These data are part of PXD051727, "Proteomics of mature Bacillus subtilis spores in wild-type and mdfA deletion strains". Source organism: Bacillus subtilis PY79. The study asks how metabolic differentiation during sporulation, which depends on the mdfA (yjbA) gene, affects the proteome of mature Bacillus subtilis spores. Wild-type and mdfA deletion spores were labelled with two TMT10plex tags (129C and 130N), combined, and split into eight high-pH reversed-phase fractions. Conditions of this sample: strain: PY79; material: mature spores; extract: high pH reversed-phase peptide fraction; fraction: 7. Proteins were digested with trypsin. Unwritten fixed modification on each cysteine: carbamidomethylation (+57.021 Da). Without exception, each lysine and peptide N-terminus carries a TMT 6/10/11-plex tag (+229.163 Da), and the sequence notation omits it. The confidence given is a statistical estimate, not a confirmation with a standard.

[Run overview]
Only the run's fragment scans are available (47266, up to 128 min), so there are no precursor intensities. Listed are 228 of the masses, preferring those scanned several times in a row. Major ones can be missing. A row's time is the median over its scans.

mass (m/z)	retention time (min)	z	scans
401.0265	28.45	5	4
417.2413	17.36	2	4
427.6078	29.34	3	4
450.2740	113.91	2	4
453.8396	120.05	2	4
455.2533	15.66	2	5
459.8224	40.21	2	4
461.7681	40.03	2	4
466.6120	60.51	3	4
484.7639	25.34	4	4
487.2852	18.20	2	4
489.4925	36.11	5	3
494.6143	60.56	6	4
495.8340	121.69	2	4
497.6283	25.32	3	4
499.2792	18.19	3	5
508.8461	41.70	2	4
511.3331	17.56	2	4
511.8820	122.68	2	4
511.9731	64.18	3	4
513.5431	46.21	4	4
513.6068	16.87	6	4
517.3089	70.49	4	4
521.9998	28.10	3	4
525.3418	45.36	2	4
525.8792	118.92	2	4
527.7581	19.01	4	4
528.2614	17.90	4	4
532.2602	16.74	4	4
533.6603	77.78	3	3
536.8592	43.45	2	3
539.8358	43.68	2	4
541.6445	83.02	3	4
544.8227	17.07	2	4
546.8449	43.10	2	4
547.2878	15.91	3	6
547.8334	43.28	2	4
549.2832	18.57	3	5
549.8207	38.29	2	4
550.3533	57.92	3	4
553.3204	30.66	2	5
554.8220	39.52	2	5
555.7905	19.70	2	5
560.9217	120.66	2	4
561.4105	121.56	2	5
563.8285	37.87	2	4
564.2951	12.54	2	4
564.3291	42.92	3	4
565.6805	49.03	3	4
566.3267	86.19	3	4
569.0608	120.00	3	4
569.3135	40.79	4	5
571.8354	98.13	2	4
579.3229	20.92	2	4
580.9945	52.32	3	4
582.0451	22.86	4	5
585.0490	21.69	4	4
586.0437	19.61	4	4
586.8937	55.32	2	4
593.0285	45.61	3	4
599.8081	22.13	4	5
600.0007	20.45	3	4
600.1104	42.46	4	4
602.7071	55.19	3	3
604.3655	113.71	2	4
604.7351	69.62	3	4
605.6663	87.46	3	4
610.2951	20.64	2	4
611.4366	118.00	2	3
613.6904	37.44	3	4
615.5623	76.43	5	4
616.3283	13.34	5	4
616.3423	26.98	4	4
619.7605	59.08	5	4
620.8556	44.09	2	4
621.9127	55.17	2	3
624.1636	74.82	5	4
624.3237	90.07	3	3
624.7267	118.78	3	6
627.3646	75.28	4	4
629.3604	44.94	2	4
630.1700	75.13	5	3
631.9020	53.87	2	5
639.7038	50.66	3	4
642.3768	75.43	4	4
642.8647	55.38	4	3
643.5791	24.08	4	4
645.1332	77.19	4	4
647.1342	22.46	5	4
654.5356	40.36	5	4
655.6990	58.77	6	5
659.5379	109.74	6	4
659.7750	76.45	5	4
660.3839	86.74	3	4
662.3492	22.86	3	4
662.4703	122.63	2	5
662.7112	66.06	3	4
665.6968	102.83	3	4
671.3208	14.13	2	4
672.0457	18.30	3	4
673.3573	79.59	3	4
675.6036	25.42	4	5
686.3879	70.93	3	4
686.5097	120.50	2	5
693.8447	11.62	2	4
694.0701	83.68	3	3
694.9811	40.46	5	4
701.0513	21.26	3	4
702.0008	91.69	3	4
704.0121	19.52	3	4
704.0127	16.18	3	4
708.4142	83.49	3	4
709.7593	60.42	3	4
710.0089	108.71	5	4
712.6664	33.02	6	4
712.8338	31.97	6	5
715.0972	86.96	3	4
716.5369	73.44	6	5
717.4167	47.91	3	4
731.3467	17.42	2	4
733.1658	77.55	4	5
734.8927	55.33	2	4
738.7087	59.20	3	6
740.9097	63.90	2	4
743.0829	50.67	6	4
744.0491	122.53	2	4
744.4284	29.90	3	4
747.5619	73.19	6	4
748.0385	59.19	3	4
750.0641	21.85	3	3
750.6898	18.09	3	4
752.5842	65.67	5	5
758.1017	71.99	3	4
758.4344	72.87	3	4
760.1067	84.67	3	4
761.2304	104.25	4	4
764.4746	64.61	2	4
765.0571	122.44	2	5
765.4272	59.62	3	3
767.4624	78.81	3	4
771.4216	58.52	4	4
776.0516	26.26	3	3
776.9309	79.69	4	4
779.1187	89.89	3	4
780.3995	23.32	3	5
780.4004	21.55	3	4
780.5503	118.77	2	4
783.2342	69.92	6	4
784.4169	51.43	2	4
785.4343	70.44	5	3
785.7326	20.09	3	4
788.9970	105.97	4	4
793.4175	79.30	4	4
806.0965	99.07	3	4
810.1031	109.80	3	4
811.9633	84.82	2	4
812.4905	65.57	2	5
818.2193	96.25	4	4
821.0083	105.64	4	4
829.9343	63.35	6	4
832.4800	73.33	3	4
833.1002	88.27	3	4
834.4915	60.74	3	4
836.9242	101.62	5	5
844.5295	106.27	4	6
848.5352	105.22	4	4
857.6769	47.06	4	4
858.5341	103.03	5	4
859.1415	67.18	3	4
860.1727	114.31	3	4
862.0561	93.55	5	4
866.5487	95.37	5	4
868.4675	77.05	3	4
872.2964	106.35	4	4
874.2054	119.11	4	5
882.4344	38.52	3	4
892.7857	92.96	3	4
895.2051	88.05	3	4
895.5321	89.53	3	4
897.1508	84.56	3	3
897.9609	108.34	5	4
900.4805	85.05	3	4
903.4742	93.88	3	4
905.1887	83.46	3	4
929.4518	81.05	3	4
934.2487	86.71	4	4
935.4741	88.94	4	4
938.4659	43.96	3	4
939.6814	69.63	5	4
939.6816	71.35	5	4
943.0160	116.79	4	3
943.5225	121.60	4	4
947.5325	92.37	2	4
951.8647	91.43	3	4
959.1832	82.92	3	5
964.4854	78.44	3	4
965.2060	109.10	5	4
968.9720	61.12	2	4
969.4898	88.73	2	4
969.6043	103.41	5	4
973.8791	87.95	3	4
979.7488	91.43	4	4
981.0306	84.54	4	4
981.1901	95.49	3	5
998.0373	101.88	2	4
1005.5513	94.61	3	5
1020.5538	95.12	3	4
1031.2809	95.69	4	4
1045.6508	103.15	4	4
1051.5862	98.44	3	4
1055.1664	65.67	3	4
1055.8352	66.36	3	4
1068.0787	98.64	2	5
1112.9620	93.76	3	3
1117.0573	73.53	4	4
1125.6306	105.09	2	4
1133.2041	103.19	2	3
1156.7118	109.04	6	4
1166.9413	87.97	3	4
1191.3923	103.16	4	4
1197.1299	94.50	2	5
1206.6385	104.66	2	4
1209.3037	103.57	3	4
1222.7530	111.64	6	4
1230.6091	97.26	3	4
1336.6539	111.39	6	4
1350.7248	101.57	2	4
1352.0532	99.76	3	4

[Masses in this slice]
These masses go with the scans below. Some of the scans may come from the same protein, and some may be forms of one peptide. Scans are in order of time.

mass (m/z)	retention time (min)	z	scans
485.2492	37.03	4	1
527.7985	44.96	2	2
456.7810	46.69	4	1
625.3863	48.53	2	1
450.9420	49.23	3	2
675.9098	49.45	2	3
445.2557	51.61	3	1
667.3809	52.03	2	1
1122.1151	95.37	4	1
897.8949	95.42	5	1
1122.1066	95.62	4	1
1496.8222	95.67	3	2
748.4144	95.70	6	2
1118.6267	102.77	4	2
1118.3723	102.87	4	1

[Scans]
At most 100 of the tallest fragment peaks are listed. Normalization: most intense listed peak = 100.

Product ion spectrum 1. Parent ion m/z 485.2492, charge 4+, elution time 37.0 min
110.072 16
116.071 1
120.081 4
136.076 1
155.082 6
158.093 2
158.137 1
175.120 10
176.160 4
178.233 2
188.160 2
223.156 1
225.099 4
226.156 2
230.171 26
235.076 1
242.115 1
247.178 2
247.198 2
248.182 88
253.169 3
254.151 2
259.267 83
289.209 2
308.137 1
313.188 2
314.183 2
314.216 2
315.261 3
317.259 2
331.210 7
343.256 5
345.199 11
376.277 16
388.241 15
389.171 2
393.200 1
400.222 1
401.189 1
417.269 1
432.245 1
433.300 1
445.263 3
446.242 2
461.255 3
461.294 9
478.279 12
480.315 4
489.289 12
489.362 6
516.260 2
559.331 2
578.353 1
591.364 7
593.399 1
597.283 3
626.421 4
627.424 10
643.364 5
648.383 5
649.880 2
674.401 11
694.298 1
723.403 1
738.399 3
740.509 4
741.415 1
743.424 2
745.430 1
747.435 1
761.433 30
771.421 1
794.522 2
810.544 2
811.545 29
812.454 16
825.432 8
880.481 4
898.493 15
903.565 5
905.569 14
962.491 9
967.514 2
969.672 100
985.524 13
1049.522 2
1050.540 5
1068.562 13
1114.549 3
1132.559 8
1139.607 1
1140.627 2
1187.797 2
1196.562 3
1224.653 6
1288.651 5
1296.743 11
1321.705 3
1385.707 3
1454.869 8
Suggested sequence: ASTPGVM[Oxidation]SHSM[Oxidation]IFGVR, near certain
Fragment annotation:
ion	m/z
y7-CH4SO	761.43
whole tag	230.17
H immonium	110.07
b2	388.24
y8-CH4SO	898.49
y9-CH4SO	985.52
y4	478.28
b3	489.29
y6-CH4SO	674.40
y1	175.12
y8	962.49
a3	461.29
y7	825.43
y10-CH4SO	1132.56
y5	591.36
y3	331.21
y12-CH4SO	1288.65
b5	643.36
F immonium	120.08
y13-CH4SO	1385.71
y10	1196.56
y4-NH3	461.26
y6	738.40
y1-NH3	158.09
y9	1049.52
y9-H2O++	516.26
y3-NH3	314.18

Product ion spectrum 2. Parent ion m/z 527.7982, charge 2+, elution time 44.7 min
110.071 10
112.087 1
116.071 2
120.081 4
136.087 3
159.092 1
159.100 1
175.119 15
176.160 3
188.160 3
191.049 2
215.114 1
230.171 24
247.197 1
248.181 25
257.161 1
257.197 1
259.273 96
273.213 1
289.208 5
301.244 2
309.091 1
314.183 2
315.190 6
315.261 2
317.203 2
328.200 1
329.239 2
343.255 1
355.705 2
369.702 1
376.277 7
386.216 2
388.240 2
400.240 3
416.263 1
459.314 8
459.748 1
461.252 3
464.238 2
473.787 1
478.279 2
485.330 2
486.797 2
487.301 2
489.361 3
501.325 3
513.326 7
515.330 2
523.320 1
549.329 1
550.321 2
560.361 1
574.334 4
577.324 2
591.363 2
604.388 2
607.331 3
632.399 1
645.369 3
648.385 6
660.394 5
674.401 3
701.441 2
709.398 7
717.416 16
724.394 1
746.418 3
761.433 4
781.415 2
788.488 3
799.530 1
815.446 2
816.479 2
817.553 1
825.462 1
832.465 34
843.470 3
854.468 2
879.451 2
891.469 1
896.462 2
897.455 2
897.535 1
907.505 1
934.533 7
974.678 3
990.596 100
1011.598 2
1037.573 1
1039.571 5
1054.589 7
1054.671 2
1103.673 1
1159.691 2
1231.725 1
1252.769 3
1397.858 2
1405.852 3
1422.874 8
Relative to scan 1, this peptide measures about 883.39 Da lighter. Shared peaks include that scan's y1, y4 and y5.
Suggested sequence: SM[Oxidation]IFGVR, very likely
Fragment annotation:
ion	m/z
whole tag	230.17
b5-CH4SO	717.42
y1	175.12
b3-CH4SO	513.33
precursor	1054.59
a1	289.21
b4-CH4SO	660.39
F immonium	120.08
y5-NH3	574.33
b2-CH4SO	400.24
y4-NH3	461.25
y6-CH4SO	674.40
b5	781.42
b1	317.20
b6-CH4SO	816.48
y3-NH3	314.18
b2	464.24
y5	591.36
y4	478.28
b3	577.32
R-NH3 immonium	112.09
b4	724.39
y2-NH3	257.16
y6++	369.70
a3	549.33

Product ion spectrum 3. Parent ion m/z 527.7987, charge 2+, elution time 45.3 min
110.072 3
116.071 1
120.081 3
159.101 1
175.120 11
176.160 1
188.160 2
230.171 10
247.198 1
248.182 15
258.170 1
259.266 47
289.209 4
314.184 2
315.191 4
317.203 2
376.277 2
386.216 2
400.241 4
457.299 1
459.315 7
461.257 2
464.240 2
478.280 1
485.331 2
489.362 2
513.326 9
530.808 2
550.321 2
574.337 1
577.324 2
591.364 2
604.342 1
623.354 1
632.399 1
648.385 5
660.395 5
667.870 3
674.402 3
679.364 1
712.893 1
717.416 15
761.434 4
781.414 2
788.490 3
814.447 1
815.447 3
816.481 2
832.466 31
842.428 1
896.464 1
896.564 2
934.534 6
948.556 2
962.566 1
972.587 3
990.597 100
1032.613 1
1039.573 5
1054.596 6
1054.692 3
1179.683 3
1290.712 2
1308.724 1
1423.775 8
Same precursor as scan 2. The peaks in common include that scan's b1, b2, b3, b5, y1, y4 and y5.
Suggested sequence: SM[Oxidation]IFGVR, likely
Fragment annotation:
ion	m/z
b5-CH4SO	717.42
y1	175.12
whole tag	230.17
b3-CH4SO	513.33
precursor	1054.60
b4-CH4SO	660.40
a1	289.21
b2-CH4SO	400.24
F immonium	120.08
y6-CH4SO	674.40
y4-NH3	461.26
b6-CH4SO	816.48
b5	781.41
b1	317.20
y3-NH3	314.18
y5	591.36
b3	577.32
b2	464.24
y4	478.28
y5-NH3	574.34

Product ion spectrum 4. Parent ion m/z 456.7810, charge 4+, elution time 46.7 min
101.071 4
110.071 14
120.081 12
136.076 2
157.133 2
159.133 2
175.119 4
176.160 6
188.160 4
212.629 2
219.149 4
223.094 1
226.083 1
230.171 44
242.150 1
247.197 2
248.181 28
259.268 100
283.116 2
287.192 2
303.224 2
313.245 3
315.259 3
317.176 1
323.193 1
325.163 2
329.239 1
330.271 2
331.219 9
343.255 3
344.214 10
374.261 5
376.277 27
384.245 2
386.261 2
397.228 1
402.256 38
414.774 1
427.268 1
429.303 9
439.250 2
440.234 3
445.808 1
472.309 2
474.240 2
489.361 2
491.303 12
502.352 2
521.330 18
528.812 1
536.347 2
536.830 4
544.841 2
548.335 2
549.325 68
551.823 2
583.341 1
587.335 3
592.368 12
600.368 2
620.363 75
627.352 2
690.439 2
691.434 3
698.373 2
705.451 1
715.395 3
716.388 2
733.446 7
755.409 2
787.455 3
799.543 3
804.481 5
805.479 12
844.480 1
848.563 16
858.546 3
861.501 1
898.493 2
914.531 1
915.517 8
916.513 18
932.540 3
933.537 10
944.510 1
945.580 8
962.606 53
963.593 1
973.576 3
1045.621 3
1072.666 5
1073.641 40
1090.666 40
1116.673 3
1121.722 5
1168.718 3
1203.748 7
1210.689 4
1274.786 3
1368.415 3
Suggested sequence: TAFALQNKDK selected as M+1, near certain
Fragment annotation:
ion	m/z
b4	620.36
b3	549.33
y4	962.61
whole tag	230.17
y5	1090.67
y5-NH3	1073.64
b2	402.26
y1	376.28
a3	521.33
y3	848.56
a4	592.37
y2	491.30
F immonium	120.08
b1	331.22
y4-NH3	945.58
y6	1203.75
b5	733.45
a2	374.26
y5-H2O++	536.83
Q immonium	101.07
int(NKD)	587.34
y7	1274.79
int(QNKD)	715.40
b2-H2O	384.25
int(NK)	472.31
int(QNK)	600.37
a1	303.22
int(LQ)	242.15
a5	705.45
b6-NH3	844.48
b6	861.50

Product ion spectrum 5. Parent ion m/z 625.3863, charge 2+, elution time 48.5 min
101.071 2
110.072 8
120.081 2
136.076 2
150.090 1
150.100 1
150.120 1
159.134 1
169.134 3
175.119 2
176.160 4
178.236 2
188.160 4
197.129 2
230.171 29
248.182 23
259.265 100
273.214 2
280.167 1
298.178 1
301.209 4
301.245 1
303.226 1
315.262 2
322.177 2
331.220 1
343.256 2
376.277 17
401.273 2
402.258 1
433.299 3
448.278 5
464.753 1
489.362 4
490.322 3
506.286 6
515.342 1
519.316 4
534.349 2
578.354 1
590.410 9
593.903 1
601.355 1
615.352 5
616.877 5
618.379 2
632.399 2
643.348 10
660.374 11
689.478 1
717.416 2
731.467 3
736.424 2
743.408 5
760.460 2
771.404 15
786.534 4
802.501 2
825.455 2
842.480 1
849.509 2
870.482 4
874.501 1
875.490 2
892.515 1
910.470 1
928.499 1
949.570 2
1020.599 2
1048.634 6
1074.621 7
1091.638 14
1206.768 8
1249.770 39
Suggested sequence: AFALQNK, very likely
Fragment annotation:
ion	m/z
precursor	1249.77
whole tag	230.17
y1	376.28
precursor-NH3++	616.88
b2	448.28
b3	519.32
b1	301.21
y2	490.32
y4	731.47
b5	760.46
y5	802.50
b4	632.40
Q immonium	101.07
y3	618.38
y6	949.57
F immonium	120.08
a1	273.21
b6	874.50
y3-NH3	601.36

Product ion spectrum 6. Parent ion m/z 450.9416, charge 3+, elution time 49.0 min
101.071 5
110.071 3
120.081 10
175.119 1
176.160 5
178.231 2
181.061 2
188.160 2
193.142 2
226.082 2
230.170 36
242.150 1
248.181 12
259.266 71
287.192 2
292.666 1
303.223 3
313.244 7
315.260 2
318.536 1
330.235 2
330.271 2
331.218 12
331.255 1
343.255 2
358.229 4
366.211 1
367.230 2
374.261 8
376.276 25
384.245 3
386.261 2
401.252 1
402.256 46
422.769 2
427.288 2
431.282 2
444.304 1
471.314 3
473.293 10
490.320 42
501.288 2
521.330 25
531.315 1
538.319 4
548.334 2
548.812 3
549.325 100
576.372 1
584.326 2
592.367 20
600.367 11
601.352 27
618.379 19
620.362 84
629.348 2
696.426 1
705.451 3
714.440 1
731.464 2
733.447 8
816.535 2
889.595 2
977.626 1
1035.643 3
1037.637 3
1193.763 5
Against scan 5, this peptide measures about 101.04 Da heavier. Shared peaks include that scan's y1, y2, y3 and y4. Moved by the same mass: scan 5's b1 to 402.26 (b2 here), b2 to 549.33 (b3 here), b3 to 620.36 (b4 here), b4 to 733.45 (b5 here).
Suggested sequence: TAFALQNK, near certain
Fragment annotation:
ion	m/z
b3	549.33
b4	620.36
b2	402.26
y2	490.32
whole tag	230.17
y3-NH3	601.35
y1	376.28
a3	521.33
a4	592.37
y3	618.38
b1	331.22
y3-H2O	600.37
F immonium	120.08
y2-NH3	473.29
a2	374.26
b5	733.45
Q immonium	101.07
a5	705.45
a1	303.22
b2-H2O	384.25
y4	731.46
int(LQ)	242.15
b3-H2O	531.32
y4-NH3	714.44

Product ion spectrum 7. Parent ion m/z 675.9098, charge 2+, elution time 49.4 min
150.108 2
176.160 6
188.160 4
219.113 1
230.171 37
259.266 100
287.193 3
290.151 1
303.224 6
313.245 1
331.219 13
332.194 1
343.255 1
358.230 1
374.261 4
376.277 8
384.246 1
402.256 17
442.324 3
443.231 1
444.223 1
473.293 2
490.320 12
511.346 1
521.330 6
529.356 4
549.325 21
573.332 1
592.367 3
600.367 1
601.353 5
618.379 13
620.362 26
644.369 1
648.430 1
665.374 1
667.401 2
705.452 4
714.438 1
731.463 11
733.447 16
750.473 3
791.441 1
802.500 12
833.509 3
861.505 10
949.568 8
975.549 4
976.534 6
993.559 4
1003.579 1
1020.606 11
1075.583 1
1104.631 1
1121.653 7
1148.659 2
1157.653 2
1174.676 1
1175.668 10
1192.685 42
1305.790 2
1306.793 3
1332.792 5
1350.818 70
Same neutral mass as scan 6, in a different charge state and at about the same time. The peaks in common include scan 6's b2, b3, b4, b5, y1, y2, y3 and y4.
Suggested sequence: TAFALQNK, near certain
Fragment annotation:
ion	m/z
precursor	1350.82
whole tag	230.17
b4	620.36
b3	549.33
b2	402.26
b5	733.45
y3	618.38
b1	331.22
y2	490.32
y5	802.50
y7	1020.61
y4	731.46
b6	861.51
y6	949.57
y1	376.28
a3	521.33
a1	303.22
y3-NH3	601.35
a2	374.26
b7	975.55
a5	705.45
a4	592.37
a6	833.51
precursor-NH3++	667.40
y2-NH3	473.29
b2-H2O	384.25
int(AFA)	290.15
y3-H2O	600.37
y4-NH3	714.44
y7-NH3	1003.58

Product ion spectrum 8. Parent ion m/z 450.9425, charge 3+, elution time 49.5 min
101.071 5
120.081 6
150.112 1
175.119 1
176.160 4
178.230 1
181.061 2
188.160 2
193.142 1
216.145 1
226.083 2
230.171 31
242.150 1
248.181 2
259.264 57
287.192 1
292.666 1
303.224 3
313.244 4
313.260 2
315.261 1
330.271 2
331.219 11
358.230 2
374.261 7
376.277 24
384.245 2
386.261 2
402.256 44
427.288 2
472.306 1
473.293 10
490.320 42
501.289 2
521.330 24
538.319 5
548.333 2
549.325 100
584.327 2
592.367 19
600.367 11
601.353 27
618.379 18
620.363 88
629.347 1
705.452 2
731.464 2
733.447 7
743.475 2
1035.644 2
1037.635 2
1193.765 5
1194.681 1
The same neutral mass as scan 7, in a different charge state and at about the same time. Shared peaks include that scan's b2, b3, b4, b5, y1, y2, y3 and y4.
Suggested sequence: TAFALQNK, near certain
Fragment annotation:
ion	m/z
b3	549.33
b4	620.36
b2	402.26
y2	490.32
whole tag	230.17
y3-NH3	601.35
y1	376.28
a3	521.33
a4	592.37
y3	618.38
y3-H2O	600.37
b1	331.22
y2-NH3	473.29
b5	733.45
a2	374.26
F immonium	120.08
Q immonium	101.07
a1	303.22
b2-H2O	384.25
a5	705.45
y4	731.46
int(LQ)	242.15
y2-H2O	472.31

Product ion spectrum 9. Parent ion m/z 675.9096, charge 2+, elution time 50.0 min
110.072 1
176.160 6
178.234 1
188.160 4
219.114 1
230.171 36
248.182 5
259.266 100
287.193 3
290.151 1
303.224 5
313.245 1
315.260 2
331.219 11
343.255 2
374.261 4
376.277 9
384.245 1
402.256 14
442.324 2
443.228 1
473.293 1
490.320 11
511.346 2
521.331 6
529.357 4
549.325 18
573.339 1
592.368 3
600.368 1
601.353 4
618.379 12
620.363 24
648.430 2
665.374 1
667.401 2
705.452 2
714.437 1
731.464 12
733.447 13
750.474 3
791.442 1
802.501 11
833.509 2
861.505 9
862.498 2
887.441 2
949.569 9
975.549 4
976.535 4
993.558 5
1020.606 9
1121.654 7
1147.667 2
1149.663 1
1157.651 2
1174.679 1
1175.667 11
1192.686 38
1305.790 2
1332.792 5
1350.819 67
The same precursor as scan 7. The peaks in common include that scan's b7, y1, y2, y3, y4, y5, y6 and y7.
Suggested sequence: TAFALQNK, near certain
Fragment annotation:
ion	m/z
precursor	1350.82
whole tag	230.17
b4	620.36
b3	549.33
b2	402.26
b5	733.45
y3	618.38
y4	731.46
y5	802.50
b1	331.22
y2	490.32
y7	1020.61
y1	376.28
y6	949.57
b6	861.51
a3	521.33
a1	303.22
a2	374.26
y3-NH3	601.35
b7	975.55
a4	592.37
a6	833.51
a5	705.45
precursor-NH3++	667.40
y2-NH3	473.29
int(AFA)	290.15
b2-H2O	384.25
y3-H2O	600.37
y4-NH3	714.44

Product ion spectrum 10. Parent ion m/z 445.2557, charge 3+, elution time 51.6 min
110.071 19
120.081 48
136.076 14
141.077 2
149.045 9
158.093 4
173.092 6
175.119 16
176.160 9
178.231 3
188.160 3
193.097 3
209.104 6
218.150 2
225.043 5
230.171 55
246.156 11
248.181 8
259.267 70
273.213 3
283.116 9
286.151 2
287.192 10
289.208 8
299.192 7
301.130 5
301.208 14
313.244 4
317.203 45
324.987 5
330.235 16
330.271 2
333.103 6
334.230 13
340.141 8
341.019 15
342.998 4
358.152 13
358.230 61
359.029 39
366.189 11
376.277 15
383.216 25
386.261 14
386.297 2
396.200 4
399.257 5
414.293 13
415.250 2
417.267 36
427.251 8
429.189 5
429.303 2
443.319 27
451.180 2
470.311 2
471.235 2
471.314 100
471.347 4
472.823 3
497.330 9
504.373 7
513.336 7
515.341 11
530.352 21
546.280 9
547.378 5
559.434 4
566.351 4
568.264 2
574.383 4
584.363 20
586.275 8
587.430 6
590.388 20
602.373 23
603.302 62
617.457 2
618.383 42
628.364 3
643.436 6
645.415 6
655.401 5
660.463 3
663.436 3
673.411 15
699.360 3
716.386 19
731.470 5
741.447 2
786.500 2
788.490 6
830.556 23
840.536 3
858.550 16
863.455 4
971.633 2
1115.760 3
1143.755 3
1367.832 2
Suggested sequence: GALFLGYHAR, near certain
Fragment annotation:
ion	m/z
b3	471.31
y5	603.30
b2	358.23
whole tag	230.17
F immonium	120.08
b4	618.38
a3	443.32
y3	383.22
a4	590.39
H immonium	110.07
y6	716.39
a2	330.24
y1	175.12
Y immonium	136.08
int(GYH)	358.15
y3-NH3	366.19
y2	246.16
b1	287.19
y4	546.28
y5-NH3	586.28
b6	788.49
int(HA)	209.10
b5	731.47
int(YH)	301.13
int(GYHA)	429.19
y7	863.46
y1-NH3	158.09
y6-NH3	699.36
int(LGYH)	471.24

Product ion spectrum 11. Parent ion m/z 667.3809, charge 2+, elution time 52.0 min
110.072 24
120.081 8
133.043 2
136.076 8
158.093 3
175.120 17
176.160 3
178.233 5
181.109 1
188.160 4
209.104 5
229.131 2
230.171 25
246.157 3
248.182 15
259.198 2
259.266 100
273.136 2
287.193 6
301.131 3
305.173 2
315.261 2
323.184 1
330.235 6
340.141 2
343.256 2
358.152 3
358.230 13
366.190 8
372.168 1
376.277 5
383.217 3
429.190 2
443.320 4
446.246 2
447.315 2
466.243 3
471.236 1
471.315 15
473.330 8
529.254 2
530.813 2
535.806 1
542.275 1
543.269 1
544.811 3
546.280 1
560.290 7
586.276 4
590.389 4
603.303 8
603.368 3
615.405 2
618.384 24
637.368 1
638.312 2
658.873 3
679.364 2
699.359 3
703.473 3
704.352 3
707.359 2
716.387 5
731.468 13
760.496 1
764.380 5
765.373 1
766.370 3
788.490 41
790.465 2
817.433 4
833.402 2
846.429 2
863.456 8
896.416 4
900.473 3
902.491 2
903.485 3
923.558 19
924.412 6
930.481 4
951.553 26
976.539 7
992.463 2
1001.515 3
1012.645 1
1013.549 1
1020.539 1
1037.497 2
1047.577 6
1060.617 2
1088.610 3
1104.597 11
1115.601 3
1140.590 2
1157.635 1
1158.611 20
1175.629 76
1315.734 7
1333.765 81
The same neutral mass as scan 10, at another charge and at about the same time. Recurring here: that scan's b6, y1, y2, y3, y4, y5, y6 and y7.
Suggested sequence: GALFLGYHAR, near certain
Fragment annotation:
ion	m/z
precursor	1333.77
b6	788.49
b7	951.55
whole tag	230.17
b4	618.38
H immonium	110.07
a7	923.56
y1	175.12
b3	471.32
b2	358.23
b5	731.47
F immonium	120.08
y5	603.30
y3-NH3	366.19
y7	863.46
Y immonium	136.08
y8	976.54
b1	287.19
a2	330.24
y9	1047.58
y6	716.39
a3	443.32
a4	590.39
y5-NH3	586.28
y2	246.16
int(GYH)	358.15
b8	1088.61
b8++	544.81
a5	703.47
y1-NH3	158.09
y6-NH3	699.36
y3	383.22
precursor-NH3++	658.87
a1	259.20
int(GYHA)	429.19
y7-NH3	846.43
a8	1060.62
y4-NH3	529.25
y2-NH3	229.13
int(LGYH)	471.24
y4	546.28
a6	760.50
int(YHA)	372.17
b8-H2O++	535.81

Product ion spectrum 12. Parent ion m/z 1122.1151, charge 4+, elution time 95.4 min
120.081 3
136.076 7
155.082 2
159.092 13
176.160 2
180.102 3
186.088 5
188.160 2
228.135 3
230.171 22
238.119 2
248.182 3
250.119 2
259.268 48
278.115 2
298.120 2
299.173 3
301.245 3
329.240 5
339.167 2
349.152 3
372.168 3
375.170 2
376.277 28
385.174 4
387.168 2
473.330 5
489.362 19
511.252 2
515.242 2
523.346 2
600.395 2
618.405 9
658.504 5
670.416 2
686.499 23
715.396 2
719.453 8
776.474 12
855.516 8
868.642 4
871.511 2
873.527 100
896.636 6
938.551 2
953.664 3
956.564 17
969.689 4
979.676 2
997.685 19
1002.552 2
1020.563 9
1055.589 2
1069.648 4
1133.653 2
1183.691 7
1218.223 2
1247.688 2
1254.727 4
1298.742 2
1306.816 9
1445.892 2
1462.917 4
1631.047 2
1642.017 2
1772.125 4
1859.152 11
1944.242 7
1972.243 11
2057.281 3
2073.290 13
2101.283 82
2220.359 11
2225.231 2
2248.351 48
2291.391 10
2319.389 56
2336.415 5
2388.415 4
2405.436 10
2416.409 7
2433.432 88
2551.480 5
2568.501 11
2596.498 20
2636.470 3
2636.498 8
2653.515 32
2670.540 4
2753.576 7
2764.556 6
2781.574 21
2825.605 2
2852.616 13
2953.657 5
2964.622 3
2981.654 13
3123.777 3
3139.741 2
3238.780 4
Suggested sequence: VKPLTPPDRPVLSIEFANYGQAEWANLM[Oxidation]PGTEIK, near certain
Fragment annotation:
ion	m/z
y6	873.53
b18	2433.43
b15	2101.28
b17	2319.39
b16	2248.35
b20	2653.52
y1	376.28
b2	686.50
whole tag	230.17
b21	2781.57
b19	2596.50
b5	997.69
y2	489.36
y7-CH4SO	956.56
W immonium	159.09
a15	2073.29
b23	2981.65
b22	2852.62
y5	776.47
a19	2568.50
b14	1972.24
b13	1859.15
a16	2220.36
a17	2291.39
a18	2405.44
y3	618.41
y7	1020.56
b8	1306.82
y4	719.45
y6-H2O	855.52
b20-NH3	2636.50
a14	1944.24
y9-CH4SO	1183.69
b18-NH3	2416.41
Y immonium	136.08
a21	2753.58
b4	896.64
b21-NH3	2764.56
a23	2953.66
b1	329.24
int(AN)	186.09
a2	658.50
y8-CH4SO	1069.65
b12	1772.13
b25	3238.78
b9	1462.92
y10-CH4SO	1254.73
a5	969.69
a4	868.64
int(PGTE)	385.17
int(ANL)	299.17
a1	301.25
F immonium	120.08
int(ANY)	349.15
b23-NH3	2964.62
int(WAN)	372.17
int(NL)	228.14
b9-NH3	1445.89
b11-NH3	1642.02
int(PG)	155.08
int(NY)	278.12
y9	1247.69
int(NY-CO)	250.12
int(NLM[Oxidation])	375.17
y3-H2O	600.40
int(AEW)	387.17
y7-H2O	1002.55
y8	1133.65
b19++	1298.74
b5-H2O	979.68

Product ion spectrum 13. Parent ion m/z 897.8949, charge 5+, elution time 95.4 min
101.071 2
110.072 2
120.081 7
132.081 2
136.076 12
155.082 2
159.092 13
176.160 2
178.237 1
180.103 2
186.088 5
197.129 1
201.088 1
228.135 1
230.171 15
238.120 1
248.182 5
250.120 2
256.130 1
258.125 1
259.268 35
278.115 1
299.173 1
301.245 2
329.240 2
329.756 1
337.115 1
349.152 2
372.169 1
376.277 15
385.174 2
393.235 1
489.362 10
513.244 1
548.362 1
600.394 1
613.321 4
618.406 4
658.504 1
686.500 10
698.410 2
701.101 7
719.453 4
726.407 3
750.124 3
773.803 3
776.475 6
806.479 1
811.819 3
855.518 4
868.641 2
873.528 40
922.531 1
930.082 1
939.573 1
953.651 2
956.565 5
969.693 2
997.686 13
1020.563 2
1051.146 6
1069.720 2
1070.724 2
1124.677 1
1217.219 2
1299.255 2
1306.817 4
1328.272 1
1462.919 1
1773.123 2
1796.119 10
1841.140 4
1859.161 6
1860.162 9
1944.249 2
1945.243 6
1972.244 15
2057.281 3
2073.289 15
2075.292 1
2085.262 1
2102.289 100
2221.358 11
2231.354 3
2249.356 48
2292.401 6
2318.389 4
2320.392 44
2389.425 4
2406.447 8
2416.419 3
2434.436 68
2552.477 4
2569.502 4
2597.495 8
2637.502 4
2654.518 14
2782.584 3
The same neutral mass as scan 12, in a different charge state and at about the same time. The peaks in common include scan 12's b14, y1, y2, y3, y4, y5, y6 and y7.
Suggested sequence: VKPLTPPDRPVLSIEFANYGQAEWANLM[Oxidation]PGTEIK, near certain
Fragment annotation:
ion	m/z
y6	873.53
b14	1972.24
y1	376.28
whole tag	230.17
b5	997.69
W immonium	159.09
Y immonium	136.08
b2	686.50
y2	489.36
b13 13C	1860.16
F immonium	120.08
b15+++	701.10
b13	1859.16
y5	776.48
b15++	1051.15
y7-CH4SO	956.57
y3	618.41
y6-H2O	855.52
y4	719.45
b13-H2O	1841.14
b8	1306.82
b16+++	750.12
b17+++	773.80
b18+++	811.82
b18-NH3	2416.42
b1	329.24
a14	1944.25
int(PGTE)	385.17
b18++	1217.22
int(ANY)	349.15
a5	969.69
y7	1020.56
a1	301.25
Q immonium	101.07
b16++	1124.68
int(PGT-H2O)	238.12
int(WAN)	372.17
int(ANL)	299.17
a2	658.50
b13++	930.08
b9	1462.92
y3-H2O	600.39
int(PGT)	256.13

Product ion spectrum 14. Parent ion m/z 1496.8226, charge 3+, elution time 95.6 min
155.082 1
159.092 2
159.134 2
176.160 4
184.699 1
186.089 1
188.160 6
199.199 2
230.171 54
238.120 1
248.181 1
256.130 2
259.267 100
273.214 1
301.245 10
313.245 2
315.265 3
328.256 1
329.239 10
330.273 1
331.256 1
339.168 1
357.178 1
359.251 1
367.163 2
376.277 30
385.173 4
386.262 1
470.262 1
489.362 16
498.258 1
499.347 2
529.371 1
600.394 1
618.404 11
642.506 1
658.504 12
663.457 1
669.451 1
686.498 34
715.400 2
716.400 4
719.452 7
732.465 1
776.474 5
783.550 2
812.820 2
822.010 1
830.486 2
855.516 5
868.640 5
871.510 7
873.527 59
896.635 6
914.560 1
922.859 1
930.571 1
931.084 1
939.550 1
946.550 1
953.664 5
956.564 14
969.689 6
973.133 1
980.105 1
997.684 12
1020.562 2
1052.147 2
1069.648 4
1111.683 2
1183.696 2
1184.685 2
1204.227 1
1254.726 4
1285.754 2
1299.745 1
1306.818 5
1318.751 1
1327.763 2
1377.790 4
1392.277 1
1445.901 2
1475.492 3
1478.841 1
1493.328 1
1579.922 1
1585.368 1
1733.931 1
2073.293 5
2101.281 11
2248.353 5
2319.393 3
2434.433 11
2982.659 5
Suggested sequence: VKPLTPPDRPVLSIEFAN[Deamidated]YGQAEWANLM[Oxidation]PGTEIK selected as M+2, likely; VKPLTPPDRPVLSIEFANYGQAEWANLM[Oxidation]PGTEIK selected as M+3, long shot
A deamidated peptide is hard to tell from a heavier isotope of the unmodified one.
Fragment annotation under the best match:
ion	m/z
y6	873.53
whole tag	230.17
b2	686.50
y1	376.28
y2	489.36
y7-CH4SO	956.56
a2	658.50
b5	997.68
b15	2101.28
y3	618.40
b18	2434.43
a1	301.25
b1	329.24
y4	719.45
a5	969.69
b4	896.64
a4	868.64
b23	2982.66
y5	776.47
b8	1306.82
b16	2248.35
y6-H2O	855.52
a15	2073.29
y8-CH4SO	1069.65
y10-CH4SO	1254.73
int(PGTE)	385.17
b17	2319.39
W immonium	159.09
b9-NH3	1445.90
y7	1020.56
y9-CH4SO	1183.70
b5++	499.35
int(PGT)	256.13
b20++	1327.76
b3	783.55
int(GQ)	186.09
int(PGT-H2O)	238.12
int(PG)	155.08
y1-NH3	359.25
y3-H2O	600.39
int(PGTEI)	498.26
int(KPLT)	669.45
b20-H2O++	1318.75

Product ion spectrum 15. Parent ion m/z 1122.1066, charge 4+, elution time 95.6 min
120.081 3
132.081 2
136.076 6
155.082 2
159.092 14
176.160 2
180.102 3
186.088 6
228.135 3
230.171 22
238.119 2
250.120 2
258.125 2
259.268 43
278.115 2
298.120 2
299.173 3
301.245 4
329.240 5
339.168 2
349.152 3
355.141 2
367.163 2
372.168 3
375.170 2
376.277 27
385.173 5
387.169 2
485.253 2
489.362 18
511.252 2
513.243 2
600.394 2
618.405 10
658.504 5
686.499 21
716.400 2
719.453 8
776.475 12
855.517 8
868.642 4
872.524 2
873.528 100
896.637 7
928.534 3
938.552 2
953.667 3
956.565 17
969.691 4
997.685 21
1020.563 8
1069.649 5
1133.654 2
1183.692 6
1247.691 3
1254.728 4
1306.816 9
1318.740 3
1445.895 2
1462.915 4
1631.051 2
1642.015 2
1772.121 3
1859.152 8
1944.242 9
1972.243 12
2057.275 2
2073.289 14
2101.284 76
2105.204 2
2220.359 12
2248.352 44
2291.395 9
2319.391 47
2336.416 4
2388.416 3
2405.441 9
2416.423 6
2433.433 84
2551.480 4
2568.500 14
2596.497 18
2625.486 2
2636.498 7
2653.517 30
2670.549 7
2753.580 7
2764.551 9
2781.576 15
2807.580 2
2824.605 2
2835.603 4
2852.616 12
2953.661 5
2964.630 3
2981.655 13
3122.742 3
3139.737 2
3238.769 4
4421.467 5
Same precursor as scan 12 and at about the same time. Shared peaks include that scan's y2, y3, y4, y5, y6, y7, y8 and y9.
Suggested sequence: VKPLTPPDRPVLSIEFANYGQAEWANLM[Oxidation]PGTEIK, very likely
Fragment annotation:
ion	m/z
y6	873.53
b18	2433.43
b15	2101.28
b17	2319.39
b16	2248.35
b20	2653.52
y1	376.28
whole tag	230.17
b2	686.50
b5	997.69
b19	2596.50
y2	489.36
y7-CH4SO	956.57
b21	2781.58
W immonium	159.09
a19	2568.50
a15	2073.29
b23	2981.66
y5	776.48
b14	1972.24
a16	2220.36
b22	2852.62
y3	618.41
a14	1944.24
a18	2405.44
b8	1306.82
a17	2291.40
b21-NH3	2764.55
y4	719.45
b13	1859.15
y6-H2O	855.52
y7	1020.56
b20-NH3	2636.50
a21	2753.58
b4	896.64
Y immonium	136.08
b18-NH3	2416.42
y9-CH4SO	1183.69
int(AN)	186.09
a2	658.50
y8-CH4SO	1069.65
b1	329.24
a23	2953.66
int(PGTE)	385.17
y10-CH4SO	1254.73
b9	1462.92
a4	868.64
a5	969.69
a1	301.25
b22-NH3	2835.60
b25	3238.77
b12	1772.12
y9	1247.69
int(ANL)	299.17
F immonium	120.08
int(ANY)	349.15
int(WAN)	372.17
y10	1318.74
int(NL)	228.14
b23-NH3	2964.63
int(PG)	155.08
a22	2824.61
b9-NH3	1445.90
int(NLM[Oxidation])	375.17
b11-NH3	1642.02
y8	1133.65
y3-H2O	600.39
int(NY-CO)	250.12
int(AEW)	387.17
int(WA)	258.13
int(NY)	278.12
int(WANL)	485.25

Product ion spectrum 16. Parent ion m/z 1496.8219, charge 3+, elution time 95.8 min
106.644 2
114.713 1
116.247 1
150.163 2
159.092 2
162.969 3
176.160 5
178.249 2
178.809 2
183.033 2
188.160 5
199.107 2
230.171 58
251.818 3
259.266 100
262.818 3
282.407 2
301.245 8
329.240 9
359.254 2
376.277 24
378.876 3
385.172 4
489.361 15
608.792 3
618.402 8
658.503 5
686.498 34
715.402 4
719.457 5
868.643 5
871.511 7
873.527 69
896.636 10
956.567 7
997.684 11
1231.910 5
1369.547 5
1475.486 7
Suggested sequence: VKPLTPPDRPVLSIEFANYGQAEWANLM[Oxidation]PGTEIK selected as M+3, toss-up; VKPLTPPDRPVLSIEFANYGQAEW[Oxidation]ANLMPGTEIK selected as M+3, long shot
These differ only in where the modification sits.
Fragment annotation under the best match:
ion	m/z
y6	873.53
whole tag	230.17
b2	686.50
y1	376.28
y2	489.36
b5	997.68
b4	896.64
b1	329.24
y3	618.40
a1	301.25
y7-CH4SO	956.57
a4	868.64
a2	658.50
y4	719.46
int(PGTE)	385.17
y1-NH3	359.25
W immonium	159.09
int(TP)	199.11

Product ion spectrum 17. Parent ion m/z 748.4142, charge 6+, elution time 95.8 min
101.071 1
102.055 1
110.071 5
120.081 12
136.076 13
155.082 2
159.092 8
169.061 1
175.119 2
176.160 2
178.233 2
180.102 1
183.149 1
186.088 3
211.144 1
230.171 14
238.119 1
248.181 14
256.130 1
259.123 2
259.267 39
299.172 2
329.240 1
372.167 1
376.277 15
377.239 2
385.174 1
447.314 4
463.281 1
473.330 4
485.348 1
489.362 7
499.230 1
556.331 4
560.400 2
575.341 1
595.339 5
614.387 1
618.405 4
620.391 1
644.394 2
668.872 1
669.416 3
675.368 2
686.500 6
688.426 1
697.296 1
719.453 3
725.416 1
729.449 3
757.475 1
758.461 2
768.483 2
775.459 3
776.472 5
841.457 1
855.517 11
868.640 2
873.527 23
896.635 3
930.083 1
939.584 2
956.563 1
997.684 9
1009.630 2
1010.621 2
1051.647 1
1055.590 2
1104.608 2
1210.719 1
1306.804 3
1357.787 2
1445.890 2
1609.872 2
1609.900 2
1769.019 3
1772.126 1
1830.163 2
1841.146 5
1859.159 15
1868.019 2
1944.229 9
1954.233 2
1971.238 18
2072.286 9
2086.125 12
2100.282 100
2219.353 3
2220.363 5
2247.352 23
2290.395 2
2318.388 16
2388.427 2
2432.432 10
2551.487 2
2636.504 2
Same neutral mass as scan 13, in a different charge state and at about the same time. The peaks in common include scan 13's b13, b13++, y1, y2, y3, y4, y5 and y6.
Suggested sequence: VKPLTPPDRPVLSIEFANYGQAEWANLM[Oxidation]PGTEIK, very likely
Fragment annotation:
ion	m/z
y6	873.53
b13	1859.16
y1	376.28
whole tag	230.17
Y immonium	136.08
F immonium	120.08
y6-H2O	855.52
b5	997.68
W immonium	159.09
y2	489.36
b2	686.50
b13-H2O	1841.15
y5	776.47
y3	618.41
b4	896.64
y4	719.45
b14-H2O	1954.23
b20-NH3	2636.50
y5-H2O	758.46
int(ANL)	299.17
b9-NH3	1445.89
a4	868.64
b12	1772.13
y7-CH4SO	956.56
Q immonium	101.07
int(PGTE)	385.17
int(WAN)	372.17
b13++	930.08
b1	329.24
E immonium	102.06
b13+++	620.39
int(PGT-H2O)	238.12
int(PGT)	256.13

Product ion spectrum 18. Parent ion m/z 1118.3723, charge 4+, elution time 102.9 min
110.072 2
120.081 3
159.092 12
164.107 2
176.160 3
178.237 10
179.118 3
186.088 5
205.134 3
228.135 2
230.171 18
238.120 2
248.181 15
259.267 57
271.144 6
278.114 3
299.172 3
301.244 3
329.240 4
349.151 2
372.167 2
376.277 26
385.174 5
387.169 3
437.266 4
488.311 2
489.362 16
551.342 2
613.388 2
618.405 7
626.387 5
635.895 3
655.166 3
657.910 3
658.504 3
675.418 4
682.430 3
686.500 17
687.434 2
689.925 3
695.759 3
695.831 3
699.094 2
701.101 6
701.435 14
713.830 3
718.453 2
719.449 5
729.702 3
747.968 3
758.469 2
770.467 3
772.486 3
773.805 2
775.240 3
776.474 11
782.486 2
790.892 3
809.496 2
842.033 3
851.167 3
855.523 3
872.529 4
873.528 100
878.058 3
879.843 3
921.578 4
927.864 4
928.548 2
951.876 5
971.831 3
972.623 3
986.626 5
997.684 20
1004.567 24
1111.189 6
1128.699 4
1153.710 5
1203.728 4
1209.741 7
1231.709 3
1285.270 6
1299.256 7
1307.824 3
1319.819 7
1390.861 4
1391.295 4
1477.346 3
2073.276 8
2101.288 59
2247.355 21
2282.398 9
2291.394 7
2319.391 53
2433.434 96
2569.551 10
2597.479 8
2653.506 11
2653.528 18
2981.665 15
Suggested sequence: VKPLTPPDRPVLSIEFANYGQAEWANLMPGTEIK selected as M+1, near certain
Fragment annotation:
ion	m/z
y6	873.53
b18	2433.43
b15	2101.29
b17	2319.39
y1	376.28
y7	1004.57
b5	997.68
whole tag	230.17
b2	686.50
y2	489.36
b23	2981.67
b15+++ 13C	701.44
W immonium	159.09
b20	2653.51
y5	776.47
a17	2291.39
y3	618.41
b15+++	701.10
b14++	986.63
int(AN)	186.09
int(PGTE)	385.17
y4	719.45
y6++	437.27
b21++	1391.30
b13-NH3++	921.58
b1	329.24
b21+++	927.86
int(NY)	278.11
a2	658.50
y6-H2O	855.52
F immonium	120.08
int(ANL)	299.17
a1	301.24
int(AEW)	387.17
b12-NH3++	878.06
int(NL)	228.14
int(WAN)	372.17
y5-H2O	758.47
b17+++	773.81
b9+++	488.31
int(ANY)	349.15

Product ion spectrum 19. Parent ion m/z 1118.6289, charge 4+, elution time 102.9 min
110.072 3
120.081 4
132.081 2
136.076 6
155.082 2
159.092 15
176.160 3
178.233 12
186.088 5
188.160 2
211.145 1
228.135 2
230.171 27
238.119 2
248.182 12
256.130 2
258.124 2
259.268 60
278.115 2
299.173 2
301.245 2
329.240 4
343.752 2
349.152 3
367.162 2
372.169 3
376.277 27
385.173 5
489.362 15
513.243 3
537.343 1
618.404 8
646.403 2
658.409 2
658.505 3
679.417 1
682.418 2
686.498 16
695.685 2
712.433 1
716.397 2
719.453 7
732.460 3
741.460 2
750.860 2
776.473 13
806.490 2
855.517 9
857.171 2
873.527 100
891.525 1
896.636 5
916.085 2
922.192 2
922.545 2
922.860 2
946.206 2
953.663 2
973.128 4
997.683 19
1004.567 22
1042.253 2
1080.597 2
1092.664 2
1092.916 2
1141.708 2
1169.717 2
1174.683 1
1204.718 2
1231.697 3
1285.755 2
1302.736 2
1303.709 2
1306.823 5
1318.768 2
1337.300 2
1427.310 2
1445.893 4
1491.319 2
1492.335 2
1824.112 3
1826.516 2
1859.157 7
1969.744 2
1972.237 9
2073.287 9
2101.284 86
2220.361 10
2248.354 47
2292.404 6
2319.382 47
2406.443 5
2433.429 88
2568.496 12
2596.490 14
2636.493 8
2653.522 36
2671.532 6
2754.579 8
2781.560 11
Suggested sequence: VKPLTPPDRPVLSIEFANYGQAEWANLMPGTEIK selected as M+2, very likely
Fragment annotation:
ion	m/z
y6	873.53
b18	2433.43
b15	2101.28
b17	2319.38
b16	2248.35
b20	2653.52
y1	376.28
whole tag	230.17
y7	1004.57
b5	997.68
b2	686.50
W immonium	159.09
y2	489.36
b19	2596.49
y5	776.47
a19	2568.50
b21	2781.56
a16	2220.36
y6-H2O	855.52
b14	1972.24
a15	2073.29
b20-NH3	2636.49
y3	618.40
b13	1859.16
y4	719.45
Y immonium	136.08
b8	1306.82
int(AN)	186.09
int(PGTE)	385.17
b4	896.64
b9-NH3	1445.89
F immonium	120.08
b1	329.24
y9	1231.70
a2	658.51
int(ANY)	349.15
int(WAN)	372.17
int(PG)	155.08
a1	301.25
int(ANL)	299.17
y10	1302.74
b2++	343.75
int(PGT)	256.13
int(NL)	228.14
int(PGT-H2O)	238.12
int(NY)	278.12
int(WA)	258.12
int(PL)	211.15

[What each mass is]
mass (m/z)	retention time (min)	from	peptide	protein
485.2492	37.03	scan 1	ASTPGVM[Oxidation]SHSM[Oxidation]IFGVR	dppA
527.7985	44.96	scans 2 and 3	SM[Oxidation]IFGVR	dppA
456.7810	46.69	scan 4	TAFALQNKDK selected as M+1	dppA
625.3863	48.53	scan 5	AFALQNK	dppA
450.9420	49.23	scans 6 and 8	TAFALQNK	dppA
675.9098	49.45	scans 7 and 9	TAFALQNK	dppA
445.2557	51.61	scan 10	GALFLGYHAR	dppA
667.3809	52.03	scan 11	GALFLGYHAR	dppA
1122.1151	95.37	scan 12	VKPLTPPDRPVLSIEFANYGQAEWANLM[Oxidation]PGTEIK	dppA
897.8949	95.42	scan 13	VKPLTPPDRPVLSIEFANYGQAEWANLM[Oxidation]PGTEIK	dppA
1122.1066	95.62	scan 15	VKPLTPPDRPVLSIEFANYGQAEWANLM[Oxidation]PGTEIK	dppA
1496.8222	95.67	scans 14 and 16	VKPLTPPDRPVLSIEFAN[Deamidated]YGQAEWANLM[Oxidation]PGTEIK selected as M+2 (uncertain)	dppA
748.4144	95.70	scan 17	VKPLTPPDRPVLSIEFANYGQAEWANLM[Oxidation]PGTEIK	dppA
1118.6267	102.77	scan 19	VKPLTPPDRPVLSIEFANYGQAEWANLMPGTEIK selected as M+2	dppA
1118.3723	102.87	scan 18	VKPLTPPDRPVLSIEFANYGQAEWANLMPGTEIK selected as M+1	dppA

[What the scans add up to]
- Scans 1, 2, 4, 5, 6, 7, 8, 9, 10, 11, 12, 13, 14, 15, 17, 18 and 19: 7 peptides of D-aminopeptidase (dppA, P26902). These scans cover residues 97-122 and 198-241 of its 274 residues. Scans 3 and 16 may belong here too.